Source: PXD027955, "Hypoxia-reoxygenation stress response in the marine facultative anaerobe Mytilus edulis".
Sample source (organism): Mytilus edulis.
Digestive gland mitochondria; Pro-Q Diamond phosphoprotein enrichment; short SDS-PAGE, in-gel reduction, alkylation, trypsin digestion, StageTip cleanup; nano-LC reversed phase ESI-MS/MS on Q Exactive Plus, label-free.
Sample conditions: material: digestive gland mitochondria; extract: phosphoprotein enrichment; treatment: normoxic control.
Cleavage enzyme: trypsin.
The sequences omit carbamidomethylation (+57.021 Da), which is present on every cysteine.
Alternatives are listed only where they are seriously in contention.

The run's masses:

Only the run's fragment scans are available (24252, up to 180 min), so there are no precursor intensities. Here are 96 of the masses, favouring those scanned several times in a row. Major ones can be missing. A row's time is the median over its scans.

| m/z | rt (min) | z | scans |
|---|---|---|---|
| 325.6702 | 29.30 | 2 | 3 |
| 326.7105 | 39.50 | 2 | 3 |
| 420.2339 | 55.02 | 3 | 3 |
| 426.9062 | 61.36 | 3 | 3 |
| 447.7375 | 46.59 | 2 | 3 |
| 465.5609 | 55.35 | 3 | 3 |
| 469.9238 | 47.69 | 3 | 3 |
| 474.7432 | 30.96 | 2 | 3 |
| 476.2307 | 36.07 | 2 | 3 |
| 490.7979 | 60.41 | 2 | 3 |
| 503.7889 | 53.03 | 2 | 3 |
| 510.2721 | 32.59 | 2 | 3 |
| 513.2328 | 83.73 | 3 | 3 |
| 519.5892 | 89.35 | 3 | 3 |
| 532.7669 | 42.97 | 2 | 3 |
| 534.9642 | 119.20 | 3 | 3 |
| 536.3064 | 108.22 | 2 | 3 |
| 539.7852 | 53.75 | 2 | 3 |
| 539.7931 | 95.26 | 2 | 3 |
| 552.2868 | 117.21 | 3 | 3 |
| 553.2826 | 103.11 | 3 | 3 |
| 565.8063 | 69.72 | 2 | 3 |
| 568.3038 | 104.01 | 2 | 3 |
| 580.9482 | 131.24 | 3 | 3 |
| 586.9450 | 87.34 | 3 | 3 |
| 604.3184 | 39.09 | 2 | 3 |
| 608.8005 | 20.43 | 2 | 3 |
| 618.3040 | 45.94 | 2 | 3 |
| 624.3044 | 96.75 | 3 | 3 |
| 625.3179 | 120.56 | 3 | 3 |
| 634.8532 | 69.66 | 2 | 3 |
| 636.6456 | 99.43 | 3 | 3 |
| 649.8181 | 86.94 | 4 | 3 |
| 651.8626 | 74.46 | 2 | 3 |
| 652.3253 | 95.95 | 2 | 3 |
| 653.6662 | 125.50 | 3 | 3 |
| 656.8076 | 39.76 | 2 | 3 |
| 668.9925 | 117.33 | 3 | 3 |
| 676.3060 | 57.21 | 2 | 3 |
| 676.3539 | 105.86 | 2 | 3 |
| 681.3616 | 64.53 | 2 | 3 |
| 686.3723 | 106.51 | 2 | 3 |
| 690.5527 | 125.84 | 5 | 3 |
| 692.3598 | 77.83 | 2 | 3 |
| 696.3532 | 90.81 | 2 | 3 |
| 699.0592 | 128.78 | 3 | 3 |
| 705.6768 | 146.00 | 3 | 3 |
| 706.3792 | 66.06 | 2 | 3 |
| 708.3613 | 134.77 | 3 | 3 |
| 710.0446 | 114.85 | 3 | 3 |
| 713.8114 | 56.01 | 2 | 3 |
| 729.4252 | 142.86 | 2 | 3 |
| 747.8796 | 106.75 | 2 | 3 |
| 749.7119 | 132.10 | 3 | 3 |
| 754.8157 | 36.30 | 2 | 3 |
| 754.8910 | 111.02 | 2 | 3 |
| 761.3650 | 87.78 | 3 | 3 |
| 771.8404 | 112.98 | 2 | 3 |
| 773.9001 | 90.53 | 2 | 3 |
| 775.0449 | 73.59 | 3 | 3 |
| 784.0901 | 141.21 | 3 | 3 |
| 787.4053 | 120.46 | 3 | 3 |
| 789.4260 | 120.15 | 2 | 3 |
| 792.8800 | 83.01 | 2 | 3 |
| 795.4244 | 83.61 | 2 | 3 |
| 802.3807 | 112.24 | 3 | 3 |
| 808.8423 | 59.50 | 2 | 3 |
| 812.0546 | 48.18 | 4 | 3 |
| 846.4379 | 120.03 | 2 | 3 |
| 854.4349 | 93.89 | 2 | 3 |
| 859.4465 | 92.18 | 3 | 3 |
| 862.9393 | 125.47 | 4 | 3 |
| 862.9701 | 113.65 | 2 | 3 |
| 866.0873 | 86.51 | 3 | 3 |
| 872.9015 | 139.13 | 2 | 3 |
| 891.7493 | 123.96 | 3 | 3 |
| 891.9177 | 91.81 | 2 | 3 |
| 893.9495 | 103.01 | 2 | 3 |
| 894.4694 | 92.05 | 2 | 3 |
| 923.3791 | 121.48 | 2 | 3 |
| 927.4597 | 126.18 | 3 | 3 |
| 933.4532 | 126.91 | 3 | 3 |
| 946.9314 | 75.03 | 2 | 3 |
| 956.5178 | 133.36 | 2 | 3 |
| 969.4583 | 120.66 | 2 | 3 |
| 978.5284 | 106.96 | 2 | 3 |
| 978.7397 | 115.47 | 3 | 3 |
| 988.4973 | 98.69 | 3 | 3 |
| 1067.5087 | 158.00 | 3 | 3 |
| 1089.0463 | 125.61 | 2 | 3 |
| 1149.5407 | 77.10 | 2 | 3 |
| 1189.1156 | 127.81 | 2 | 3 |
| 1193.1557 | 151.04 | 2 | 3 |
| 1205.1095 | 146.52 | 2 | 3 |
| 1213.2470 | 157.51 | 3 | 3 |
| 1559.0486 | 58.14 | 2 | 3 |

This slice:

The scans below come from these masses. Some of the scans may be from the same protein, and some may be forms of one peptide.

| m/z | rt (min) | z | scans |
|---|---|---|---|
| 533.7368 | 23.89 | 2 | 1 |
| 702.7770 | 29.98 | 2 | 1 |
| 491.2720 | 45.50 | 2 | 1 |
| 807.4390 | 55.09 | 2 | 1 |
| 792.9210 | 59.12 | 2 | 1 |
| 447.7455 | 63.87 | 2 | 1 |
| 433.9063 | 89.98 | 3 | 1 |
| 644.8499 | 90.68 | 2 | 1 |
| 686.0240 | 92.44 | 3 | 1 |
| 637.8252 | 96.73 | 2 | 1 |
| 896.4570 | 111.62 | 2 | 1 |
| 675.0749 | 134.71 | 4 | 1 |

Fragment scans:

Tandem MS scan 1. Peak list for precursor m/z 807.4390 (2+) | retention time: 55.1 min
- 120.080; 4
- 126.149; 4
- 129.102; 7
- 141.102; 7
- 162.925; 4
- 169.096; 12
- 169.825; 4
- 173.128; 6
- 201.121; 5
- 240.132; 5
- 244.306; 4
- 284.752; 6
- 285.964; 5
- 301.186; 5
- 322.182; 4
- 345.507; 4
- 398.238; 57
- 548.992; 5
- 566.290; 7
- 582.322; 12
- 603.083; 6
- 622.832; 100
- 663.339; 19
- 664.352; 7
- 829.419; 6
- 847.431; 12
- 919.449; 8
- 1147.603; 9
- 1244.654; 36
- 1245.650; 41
Sequence: no peptide assigned

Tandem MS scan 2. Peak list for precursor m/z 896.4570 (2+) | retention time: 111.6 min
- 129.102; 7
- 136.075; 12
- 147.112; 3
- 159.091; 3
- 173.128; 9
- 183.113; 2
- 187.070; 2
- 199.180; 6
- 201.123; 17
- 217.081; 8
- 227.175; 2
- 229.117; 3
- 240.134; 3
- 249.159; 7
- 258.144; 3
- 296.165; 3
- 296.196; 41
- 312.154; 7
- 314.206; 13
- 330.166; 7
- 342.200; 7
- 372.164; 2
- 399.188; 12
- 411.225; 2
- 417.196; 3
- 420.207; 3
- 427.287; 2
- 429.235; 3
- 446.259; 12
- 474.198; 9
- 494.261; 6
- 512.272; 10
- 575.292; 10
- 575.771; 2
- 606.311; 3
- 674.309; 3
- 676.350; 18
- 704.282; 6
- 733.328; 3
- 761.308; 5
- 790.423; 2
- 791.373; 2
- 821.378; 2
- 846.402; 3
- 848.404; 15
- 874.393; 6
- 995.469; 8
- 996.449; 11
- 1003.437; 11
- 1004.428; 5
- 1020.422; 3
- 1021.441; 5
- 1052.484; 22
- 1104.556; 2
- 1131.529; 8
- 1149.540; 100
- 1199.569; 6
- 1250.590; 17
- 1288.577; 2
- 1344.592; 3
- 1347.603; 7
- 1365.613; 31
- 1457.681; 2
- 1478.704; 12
Sequence: LSIIN(+0.98)TPGFGDTEGLEK, 90%
Source protein: MACPF domain-containing protein (MEDL_41642, A0A8S3TI81)
Ion assignments: 147.112 = y1; 446.259 = y4; 676.350 = y6; 791.373 = y7; 848.404 = y8; 995.469 = y9; 1052.484 = y10; 1149.540 = y11; 1250.590 = y12; 1365.613 = y13; 1478.704 = y14; 201.123 = b2; 314.206 = b3; 427.287 = b4; 129.102 = y1-H2O; 258.144 = y2-H2O; 429.235 = y4-NH3; 1131.529 = y11-H2O; 1347.603 = y13-H2O; 674.309 = y13-H2O²⁺; 183.113 = b2-H2O; 296.196 = b3-H2O; 173.128 = a2; 187.070 = EG internal; 199.180 = II-CO internal; 217.081 = N(+0.98)T internal; 227.175 = II internal; 229.117 = IN(+0.98) internal; 312.154 = IN(+0.98)T-H2O internal; 330.166 = IN(+0.98)T internal; 342.200 = IIN(+0.98) internal; 474.198 = PGFGD internal

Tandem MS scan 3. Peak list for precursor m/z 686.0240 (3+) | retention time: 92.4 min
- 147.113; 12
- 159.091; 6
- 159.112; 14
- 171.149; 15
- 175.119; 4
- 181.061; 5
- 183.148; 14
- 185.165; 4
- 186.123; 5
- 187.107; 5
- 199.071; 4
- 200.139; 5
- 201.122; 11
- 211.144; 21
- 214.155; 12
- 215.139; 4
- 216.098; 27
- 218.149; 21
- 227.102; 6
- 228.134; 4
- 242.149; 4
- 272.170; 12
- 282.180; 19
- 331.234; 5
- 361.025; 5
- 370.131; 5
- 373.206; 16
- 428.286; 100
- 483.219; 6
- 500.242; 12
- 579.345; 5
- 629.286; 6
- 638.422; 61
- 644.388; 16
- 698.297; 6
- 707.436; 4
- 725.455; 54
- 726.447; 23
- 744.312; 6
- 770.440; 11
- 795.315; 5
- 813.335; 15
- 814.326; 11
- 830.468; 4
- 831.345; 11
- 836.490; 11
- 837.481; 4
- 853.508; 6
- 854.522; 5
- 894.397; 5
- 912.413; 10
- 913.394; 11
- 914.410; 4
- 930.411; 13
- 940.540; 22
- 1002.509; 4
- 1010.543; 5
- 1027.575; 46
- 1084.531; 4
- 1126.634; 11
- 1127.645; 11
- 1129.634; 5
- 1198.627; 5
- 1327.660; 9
Sequence: SQGNLEDSVVSSQSPLPLAK, 99%
Source protein: inositol-polyphosphate 5-phosphatase (MEDL_15374, A0A8S3QWF1)
Ion assignments: 147.113 = y1; 218.149 = y2; 331.234 = y3; 428.286 = y4; 638.422 = y6; 725.455 = y7; 853.508 = y8; 940.540 = y9; 1027.575 = y10; 1126.634 = y11; 216.098 = b2; 500.242 = b5; 629.286 = b6; 744.312 = b7; 831.345 = b8; 930.411 = b9; 200.139 = y2-H2O; 201.122 = y2-NH3; 707.436 = y7-H2O; 836.490 = y8-NH3; 1010.543 = y10-NH3; 199.071 = b2-NH3; 370.131 = b4-NH3; 483.219 = b5-NH3; 813.335 = b8-H2O; 814.326 = b8-NH3; 912.413 = b9-H2O; 913.394 = b9-NH3; 159.112 = SV-CO internal; 183.148 = PL-CO internal; 187.107 = SV internal; 211.144 = PL internal; 228.134 = NL internal; 282.180 = PLA internal; 373.206 = SVVS internal; 1127.645 = y11+i

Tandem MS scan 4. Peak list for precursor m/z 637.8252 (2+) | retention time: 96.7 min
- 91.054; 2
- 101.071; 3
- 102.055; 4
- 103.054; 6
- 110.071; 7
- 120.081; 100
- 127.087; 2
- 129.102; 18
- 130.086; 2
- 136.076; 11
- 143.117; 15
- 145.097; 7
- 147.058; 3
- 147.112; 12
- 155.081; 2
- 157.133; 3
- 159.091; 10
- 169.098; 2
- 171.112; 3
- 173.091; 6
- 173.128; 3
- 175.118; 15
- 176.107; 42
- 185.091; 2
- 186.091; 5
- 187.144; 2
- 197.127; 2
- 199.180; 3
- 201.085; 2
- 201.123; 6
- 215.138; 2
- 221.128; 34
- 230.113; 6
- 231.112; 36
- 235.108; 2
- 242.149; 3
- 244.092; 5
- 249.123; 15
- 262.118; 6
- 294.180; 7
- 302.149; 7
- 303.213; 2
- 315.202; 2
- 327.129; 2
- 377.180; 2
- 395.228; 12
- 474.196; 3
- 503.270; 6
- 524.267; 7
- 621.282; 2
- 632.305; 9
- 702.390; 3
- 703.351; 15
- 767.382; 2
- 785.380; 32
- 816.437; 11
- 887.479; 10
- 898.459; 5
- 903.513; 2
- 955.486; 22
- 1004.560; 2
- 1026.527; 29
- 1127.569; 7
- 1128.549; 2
Sequence: FTAGIFNETFK, 99%
Source protein: Alpha-1,3/1,6-mannosyltransferase ALG2 (MEDL_6195, A0A8S3Q3J8)
Ion assignments: 147.112 = y1; 294.180 = y2; 395.228 = y3; 524.267 = y4; 785.380 = y6; 898.459 = y7; 955.486 = y8; 1026.527 = y9; 1127.569 = y10; 249.123 = b2; 377.180 = b4; 129.102 = y1-H2O; 130.086 = y1-NH3; 621.282 = y5-NH3; 231.112 = b2-H2O; 302.149 = b3-H2O; 221.128 = a2; 143.117 = GI-CO internal; 145.097 = TA-CO internal; 155.081 = TA-H2O internal; 171.112 = GI internal; 173.091 = TA internal; 230.113 = TAG internal; 242.149 = AGI internal; 244.092 = NE internal; 262.118 = FN internal; 102.055 = imm. E; 120.081 = imm. F

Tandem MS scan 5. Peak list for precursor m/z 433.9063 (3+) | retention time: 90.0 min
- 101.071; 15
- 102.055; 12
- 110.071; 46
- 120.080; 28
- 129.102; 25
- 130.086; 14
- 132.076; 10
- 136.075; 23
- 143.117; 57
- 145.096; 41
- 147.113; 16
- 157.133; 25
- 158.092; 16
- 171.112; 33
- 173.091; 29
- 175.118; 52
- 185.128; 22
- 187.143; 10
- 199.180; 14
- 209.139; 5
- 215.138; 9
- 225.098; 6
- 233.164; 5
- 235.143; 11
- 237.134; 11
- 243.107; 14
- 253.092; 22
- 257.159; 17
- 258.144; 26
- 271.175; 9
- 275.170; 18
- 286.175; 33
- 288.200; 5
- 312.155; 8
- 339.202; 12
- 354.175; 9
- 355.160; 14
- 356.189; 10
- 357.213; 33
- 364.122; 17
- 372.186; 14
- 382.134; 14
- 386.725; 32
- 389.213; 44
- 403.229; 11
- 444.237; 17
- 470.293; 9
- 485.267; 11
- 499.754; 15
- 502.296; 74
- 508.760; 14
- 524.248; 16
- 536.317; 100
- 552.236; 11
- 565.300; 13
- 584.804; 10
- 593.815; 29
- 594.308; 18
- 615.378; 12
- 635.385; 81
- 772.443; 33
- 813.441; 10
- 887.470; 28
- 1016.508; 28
Sequence: LGLEDHVTFLR, 99%
Source protein: Alpha-1,3/1,6-mannosyltransferase ALG2 (MEDL_6195, A0A8S3Q3J8)
Ion assignments: 175.118 = y1; 288.200 = y2; 536.317 = y4; 635.385 = y5; 772.443 = y6; 386.725 = y6²⁺; 887.470 = y7; 444.237 = y7²⁺; 1016.508 = y8; 508.760 = y8²⁺; 565.300 = y9²⁺; 593.815 = y10²⁺; 171.112 = b2; 158.092 = y1-NH3; 271.175 = y2-NH3; 499.754 = y8-H2O²⁺; 584.804 = y10-H2O²⁺; 143.117 = a2; 209.139 = HV-CO internal; 225.098 = DH-CO internal; 237.134 = HV internal; 253.092 = DH internal; 364.122 = EDH-H2O internal; 382.134 = EDH internal; 102.055 = imm. E; 110.071 = imm. H; 120.080 = imm. F
Probably co-isolated: TAIAIDTIINQK, 3+, precursor 434.25. Ions: 147.113 = y1; 173.091 = b2; 275.170 = y2; 286.175 = b3; 357.213 = b4; 389.213 = y3; 470.293 = b5; 502.296 = y4; 615.378 = y5

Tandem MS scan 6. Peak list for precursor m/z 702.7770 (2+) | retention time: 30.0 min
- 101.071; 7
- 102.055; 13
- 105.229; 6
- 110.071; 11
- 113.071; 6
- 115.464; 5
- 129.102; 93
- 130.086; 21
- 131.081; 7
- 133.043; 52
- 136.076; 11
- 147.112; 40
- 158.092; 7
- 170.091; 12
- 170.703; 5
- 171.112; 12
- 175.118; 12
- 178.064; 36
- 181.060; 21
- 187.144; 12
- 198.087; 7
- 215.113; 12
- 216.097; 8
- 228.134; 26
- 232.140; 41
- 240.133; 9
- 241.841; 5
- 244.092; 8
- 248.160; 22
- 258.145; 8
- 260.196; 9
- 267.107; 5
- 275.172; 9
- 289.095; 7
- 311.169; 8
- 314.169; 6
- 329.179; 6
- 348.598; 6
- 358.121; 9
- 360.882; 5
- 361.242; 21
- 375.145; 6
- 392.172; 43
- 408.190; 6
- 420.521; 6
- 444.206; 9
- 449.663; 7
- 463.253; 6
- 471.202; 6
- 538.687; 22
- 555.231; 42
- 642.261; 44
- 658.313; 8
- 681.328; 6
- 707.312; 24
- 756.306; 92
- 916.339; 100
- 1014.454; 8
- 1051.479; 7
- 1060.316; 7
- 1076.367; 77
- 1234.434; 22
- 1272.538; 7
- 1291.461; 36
Sequence: LGGTCCNSYCGR, 99%
Source protein: Band 7 domain-containing protein (MEDL_65999, A0A8S3VE92)
Ion assignments: 175.118 = y1; 232.140 = y2; 392.172 = y3; 555.231 = y4; 642.261 = y5; 756.306 = y6; 916.339 = y7; 1076.367 = y8; 538.687 = y8²⁺; 1234.434 = y10; 1291.461 = y11; 171.112 = b2; 228.134 = b3; 329.179 = b4; 158.092 = y1-NH3; 215.113 = y2-NH3; 375.145 = y3-NH3; 449.663 = y7-H2O²⁺; 311.169 = b4-H2O; 471.202 = b5-H2O; 198.087 = GGT-H2O internal; 216.097 = GGT internal; 133.043 = imm. C(cam); 136.076 = imm. Y

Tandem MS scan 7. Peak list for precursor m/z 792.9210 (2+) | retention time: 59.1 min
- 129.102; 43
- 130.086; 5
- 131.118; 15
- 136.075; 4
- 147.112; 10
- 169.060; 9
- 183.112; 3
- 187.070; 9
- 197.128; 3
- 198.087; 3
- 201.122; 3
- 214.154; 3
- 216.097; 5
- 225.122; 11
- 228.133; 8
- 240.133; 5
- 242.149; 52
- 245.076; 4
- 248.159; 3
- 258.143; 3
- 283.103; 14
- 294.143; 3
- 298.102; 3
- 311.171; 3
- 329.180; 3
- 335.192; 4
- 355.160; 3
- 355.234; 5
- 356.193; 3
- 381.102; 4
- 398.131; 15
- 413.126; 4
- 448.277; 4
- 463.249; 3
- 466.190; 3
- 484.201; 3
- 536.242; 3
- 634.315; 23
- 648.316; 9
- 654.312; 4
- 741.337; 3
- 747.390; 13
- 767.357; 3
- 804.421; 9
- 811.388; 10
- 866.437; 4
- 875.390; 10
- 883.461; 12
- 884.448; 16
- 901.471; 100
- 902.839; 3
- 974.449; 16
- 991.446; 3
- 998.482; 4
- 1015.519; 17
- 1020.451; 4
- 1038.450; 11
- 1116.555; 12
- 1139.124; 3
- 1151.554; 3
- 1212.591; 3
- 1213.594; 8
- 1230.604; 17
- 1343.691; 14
Sequence: LQINTNPGIGNTNTK, 99%
Source protein: inositol-polyphosphate 5-phosphatase (MEDL_15374, A0A8S3QWF1)
Ion assignments: 147.112 = y1; 248.159 = y2; 463.249 = y4; 634.315 = y6; 747.390 = y7; 804.421 = y8; 901.471 = y9; 1015.519 = y10; 1116.555 = y11; 1230.604 = y12; 1343.691 = y13; 242.149 = b2; 355.234 = b3; 129.102 = y1-H2O; 130.086 = y1-NH3; 883.461 = y9-H2O; 884.448 = y9-NH3; 998.482 = y10-NH3; 1212.591 = y12-H2O; 1213.594 = y12-NH3; 225.122 = b2-NH3; 214.154 = a2; 198.087 = NT-H2O internal; 216.097 = NT internal; 228.133 = IN internal; 311.171 = INT-H2O internal; 329.180 = INT internal; 356.193 = QIN internal

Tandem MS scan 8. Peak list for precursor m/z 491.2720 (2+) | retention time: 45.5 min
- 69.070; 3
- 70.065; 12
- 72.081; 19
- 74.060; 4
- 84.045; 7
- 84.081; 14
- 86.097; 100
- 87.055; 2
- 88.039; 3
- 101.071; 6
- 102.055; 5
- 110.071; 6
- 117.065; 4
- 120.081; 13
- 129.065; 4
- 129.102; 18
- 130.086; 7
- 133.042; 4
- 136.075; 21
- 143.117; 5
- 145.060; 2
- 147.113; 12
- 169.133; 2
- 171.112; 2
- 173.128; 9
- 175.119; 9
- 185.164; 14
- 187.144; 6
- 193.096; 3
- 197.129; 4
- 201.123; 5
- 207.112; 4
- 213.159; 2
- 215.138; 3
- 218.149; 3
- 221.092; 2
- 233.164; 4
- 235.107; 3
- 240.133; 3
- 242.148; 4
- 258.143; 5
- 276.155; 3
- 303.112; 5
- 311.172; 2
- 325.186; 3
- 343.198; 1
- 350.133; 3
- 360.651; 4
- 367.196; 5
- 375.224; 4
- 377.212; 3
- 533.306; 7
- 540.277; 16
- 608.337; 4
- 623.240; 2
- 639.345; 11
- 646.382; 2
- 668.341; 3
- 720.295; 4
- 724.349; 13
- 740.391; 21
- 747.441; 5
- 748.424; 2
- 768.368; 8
Sequence: GAITVYTTR, 99%
Source protein: Band 7 domain-containing protein (MEDL_65999, A0A8S3VE92)
Ion assignments: 175.119 = y1; 377.212 = y3; 540.277 = y4; 639.345 = y5; 740.391 = y6; 129.065 = b2; 242.148 = b3; 343.198 = b4; 311.172 = y5-H2O²⁺; 325.186 = b4-H2O; 101.071 = a2; 173.128 = TV-CO internal; 187.144 = IT-CO internal; 197.129 = IT-H2O internal; 201.123 = TV internal; 215.138 = IT internal; 72.081 = imm. V; 74.060 = imm. T; 86.097 = imm. L/I; 136.075 = imm. Y

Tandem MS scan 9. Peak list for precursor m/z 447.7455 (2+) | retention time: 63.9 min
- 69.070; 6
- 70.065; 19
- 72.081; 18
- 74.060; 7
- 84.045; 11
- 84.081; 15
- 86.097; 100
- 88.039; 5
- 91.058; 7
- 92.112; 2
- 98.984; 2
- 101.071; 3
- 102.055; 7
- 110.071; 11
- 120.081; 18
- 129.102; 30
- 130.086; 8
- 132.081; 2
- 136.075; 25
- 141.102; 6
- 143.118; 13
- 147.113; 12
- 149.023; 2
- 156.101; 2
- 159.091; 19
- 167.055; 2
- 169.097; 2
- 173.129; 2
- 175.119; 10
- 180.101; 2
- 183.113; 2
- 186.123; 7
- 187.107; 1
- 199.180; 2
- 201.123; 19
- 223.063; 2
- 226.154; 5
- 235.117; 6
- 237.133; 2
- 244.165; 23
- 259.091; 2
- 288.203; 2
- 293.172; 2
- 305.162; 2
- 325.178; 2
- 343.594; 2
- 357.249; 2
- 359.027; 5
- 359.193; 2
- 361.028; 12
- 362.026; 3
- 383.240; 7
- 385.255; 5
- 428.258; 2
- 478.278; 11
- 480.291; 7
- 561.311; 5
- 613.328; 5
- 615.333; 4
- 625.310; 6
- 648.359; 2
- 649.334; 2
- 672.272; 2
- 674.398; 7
Sequence: no peptide assigned

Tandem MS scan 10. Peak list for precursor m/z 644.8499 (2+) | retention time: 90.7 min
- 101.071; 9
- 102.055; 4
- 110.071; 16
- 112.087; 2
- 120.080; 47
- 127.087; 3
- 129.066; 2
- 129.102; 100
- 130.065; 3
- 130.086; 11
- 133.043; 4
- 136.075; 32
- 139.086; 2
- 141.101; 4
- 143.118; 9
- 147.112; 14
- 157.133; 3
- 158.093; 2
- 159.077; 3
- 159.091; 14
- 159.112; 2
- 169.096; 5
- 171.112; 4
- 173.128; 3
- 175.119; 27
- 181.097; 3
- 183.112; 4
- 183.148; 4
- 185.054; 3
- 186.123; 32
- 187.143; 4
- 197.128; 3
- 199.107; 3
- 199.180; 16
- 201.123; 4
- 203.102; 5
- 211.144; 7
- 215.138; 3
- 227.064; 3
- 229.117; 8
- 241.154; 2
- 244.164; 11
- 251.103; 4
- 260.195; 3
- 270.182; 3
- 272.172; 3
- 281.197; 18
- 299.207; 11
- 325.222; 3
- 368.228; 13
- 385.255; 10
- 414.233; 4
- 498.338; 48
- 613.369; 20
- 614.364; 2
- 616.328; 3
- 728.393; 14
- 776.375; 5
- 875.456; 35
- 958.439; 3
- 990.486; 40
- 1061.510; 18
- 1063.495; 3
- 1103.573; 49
Sequence: GKLDFDDLPLR, 99%
Source protein: RDH12 (MEDL_61285, A0A8S3UV66)
Ion assignments: 175.119 = y1; 385.255 = y3; 498.338 = y4; 613.369 = y5; 728.393 = y6; 875.456 = y7; 990.486 = y8; 1103.573 = y9; 186.123 = b2; 299.207 = b3; 414.233 = b4; 158.093 = y1-NH3; 368.228 = y3-NH3; 169.096 = b2-NH3; 281.197 = b3-H2O; 183.148 = LP-CO internal; 201.123 = LD-CO internal; 211.144 = LP internal; 229.117 = LD internal; 112.087 = imm. R-NH3; 120.080 = imm. F

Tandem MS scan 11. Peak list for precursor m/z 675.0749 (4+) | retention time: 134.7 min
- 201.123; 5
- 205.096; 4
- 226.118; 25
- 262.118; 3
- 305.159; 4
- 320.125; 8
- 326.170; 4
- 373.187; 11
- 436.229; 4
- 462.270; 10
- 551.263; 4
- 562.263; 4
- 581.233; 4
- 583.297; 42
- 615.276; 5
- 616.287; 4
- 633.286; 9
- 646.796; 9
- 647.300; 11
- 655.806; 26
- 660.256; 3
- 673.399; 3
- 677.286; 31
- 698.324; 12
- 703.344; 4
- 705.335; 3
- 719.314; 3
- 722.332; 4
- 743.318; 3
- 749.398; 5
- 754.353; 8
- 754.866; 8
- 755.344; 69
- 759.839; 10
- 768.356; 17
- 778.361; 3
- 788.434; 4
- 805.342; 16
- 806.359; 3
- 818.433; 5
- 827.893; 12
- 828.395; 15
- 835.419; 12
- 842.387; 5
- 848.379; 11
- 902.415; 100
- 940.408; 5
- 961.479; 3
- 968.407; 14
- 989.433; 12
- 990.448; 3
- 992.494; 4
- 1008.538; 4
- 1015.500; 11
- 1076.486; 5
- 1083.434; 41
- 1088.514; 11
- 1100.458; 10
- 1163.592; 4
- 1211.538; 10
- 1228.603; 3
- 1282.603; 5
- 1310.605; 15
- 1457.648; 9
Sequence: RFEEDQYDKVPQFIFGDFNFR, 99%
Source protein: inositol-polyphosphate 5-phosphatase (MEDL_15374, A0A8S3QWF1)
Ion assignments: 436.229 = y3; 583.297 = y4; 698.324 = y5; 755.344 = y6; 902.415 = y7; 1015.500 = y8; 562.263 = b4; 677.286 = b5; 805.342 = b6; 968.407 = b7; 1083.434 = b8; 1211.538 = b9; 1310.605 = b10; 655.806 = b10²⁺; 768.356 = b12²⁺; 305.159 = y2-NH3; 660.256 = b5-NH3; 646.796 = b10-H2O²⁺; 759.839 = b12-NH3²⁺; 940.408 = a7; 1282.603 = a10; 205.096 = FG internal; 226.118 = PQ internal; 262.118 = FN internal; 320.125 = FGD internal; 373.187 = PQF internal; 647.300 = b10-H2O²⁺+i

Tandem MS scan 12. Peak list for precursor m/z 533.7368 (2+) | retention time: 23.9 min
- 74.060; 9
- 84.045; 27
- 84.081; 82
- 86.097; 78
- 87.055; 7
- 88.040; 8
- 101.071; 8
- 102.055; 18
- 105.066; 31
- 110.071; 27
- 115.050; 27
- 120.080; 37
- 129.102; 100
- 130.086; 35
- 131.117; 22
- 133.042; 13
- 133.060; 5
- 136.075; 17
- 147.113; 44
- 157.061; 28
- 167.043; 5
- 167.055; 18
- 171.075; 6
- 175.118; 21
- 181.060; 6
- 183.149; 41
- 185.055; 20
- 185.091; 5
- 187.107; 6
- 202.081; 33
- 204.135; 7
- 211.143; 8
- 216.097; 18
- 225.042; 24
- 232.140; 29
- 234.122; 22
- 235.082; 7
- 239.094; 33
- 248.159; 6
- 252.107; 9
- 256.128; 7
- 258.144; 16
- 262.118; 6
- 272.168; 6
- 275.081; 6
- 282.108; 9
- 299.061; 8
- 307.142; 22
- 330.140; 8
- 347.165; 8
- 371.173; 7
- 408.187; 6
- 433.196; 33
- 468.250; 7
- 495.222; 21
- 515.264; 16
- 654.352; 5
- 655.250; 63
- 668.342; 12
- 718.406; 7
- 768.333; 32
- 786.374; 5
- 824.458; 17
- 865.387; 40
Sequence: SNPLCSTCK, 99%
Source protein: Band 7 domain-containing protein (MEDL_65999, A0A8S3VE92)
Ion assignments: 147.113 = y1; 307.142 = y2; 408.187 = y3; 495.222 = y4; 655.250 = y5; 768.333 = y6; 865.387 = y7; 433.196 = y7²⁺; 202.081 = b2; 129.102 = y1-H2O; 130.086 = y1-NH3; 185.055 = b2-NH3; 282.108 = b3-NH3; 371.173 = PLC internal; 74.060 = imm. T; 84.081 = imm. K-NH3; 86.097 = imm. L/I; 87.055 = imm. N; 133.042 = imm. C(cam)

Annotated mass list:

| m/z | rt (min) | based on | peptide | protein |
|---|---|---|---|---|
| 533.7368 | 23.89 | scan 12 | SNPLCSTCK | Band 7 domain-containing protein (A0A8S3VE92) |
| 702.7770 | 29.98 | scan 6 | LGGTCCNSYCGR | Band 7 domain-containing protein (A0A8S3VE92) |
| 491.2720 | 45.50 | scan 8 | GAITVYTTR | Band 7 domain-containing protein (A0A8S3VE92) |
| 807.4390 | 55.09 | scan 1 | unknown | - |
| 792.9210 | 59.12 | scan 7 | LQINTNPGIGNTNTK | inositol-polyphosphate 5-phosphatase (A0A8S3QWF1) |
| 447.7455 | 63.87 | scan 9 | unknown | - |
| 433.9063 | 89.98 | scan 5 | LGLEDHVTFLR | Alpha-1,3/1,6-mannosyltransferase ALG2 (A0A8S3Q3J8) |
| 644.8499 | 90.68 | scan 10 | GKLDFDDLPLR | RDH12 (A0A8S3UV66) |
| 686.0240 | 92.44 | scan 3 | SQGNLEDSVVSSQSPLPLAK | inositol-polyphosphate 5-phosphatase (A0A8S3QWF1) |
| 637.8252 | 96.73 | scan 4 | FTAGIFNETFK | Alpha-1,3/1,6-mannosyltransferase ALG2 (A0A8S3Q3J8) |
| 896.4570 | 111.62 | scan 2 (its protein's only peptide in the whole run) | LSIIN(+0.98)TPGFGDTEGLEK | MACPF domain-containing protein (A0A8S3TI81) (rests on one peptide) |
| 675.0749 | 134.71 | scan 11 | RFEEDQYDKVPQFIFGDFNFR | inositol-polyphosphate 5-phosphatase (A0A8S3QWF1) |

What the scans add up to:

- Scans 3, 7 and 11: 3 peptides of inositol-polyphosphate 5-phosphatase (MEDL_15374, A0A8S3QWF1). These scans cover residues 265-285, 443-462 and 597-611 of its 683 residues.
- Scans 4 and 5: 2 peptides of Alpha-1,3/1,6-mannosyltransferase ALG2 (MEDL_6195, A0A8S3Q3J8). These scans cover residues 166-176 and 275-285 of its 431 residues.
- Scans 6, 8 and 12: 3 peptides of Band 7 domain-containing protein (MEDL_65999, A0A8S3VE92). These scans cover residues 206-214 and 235-255 of its 410 residues.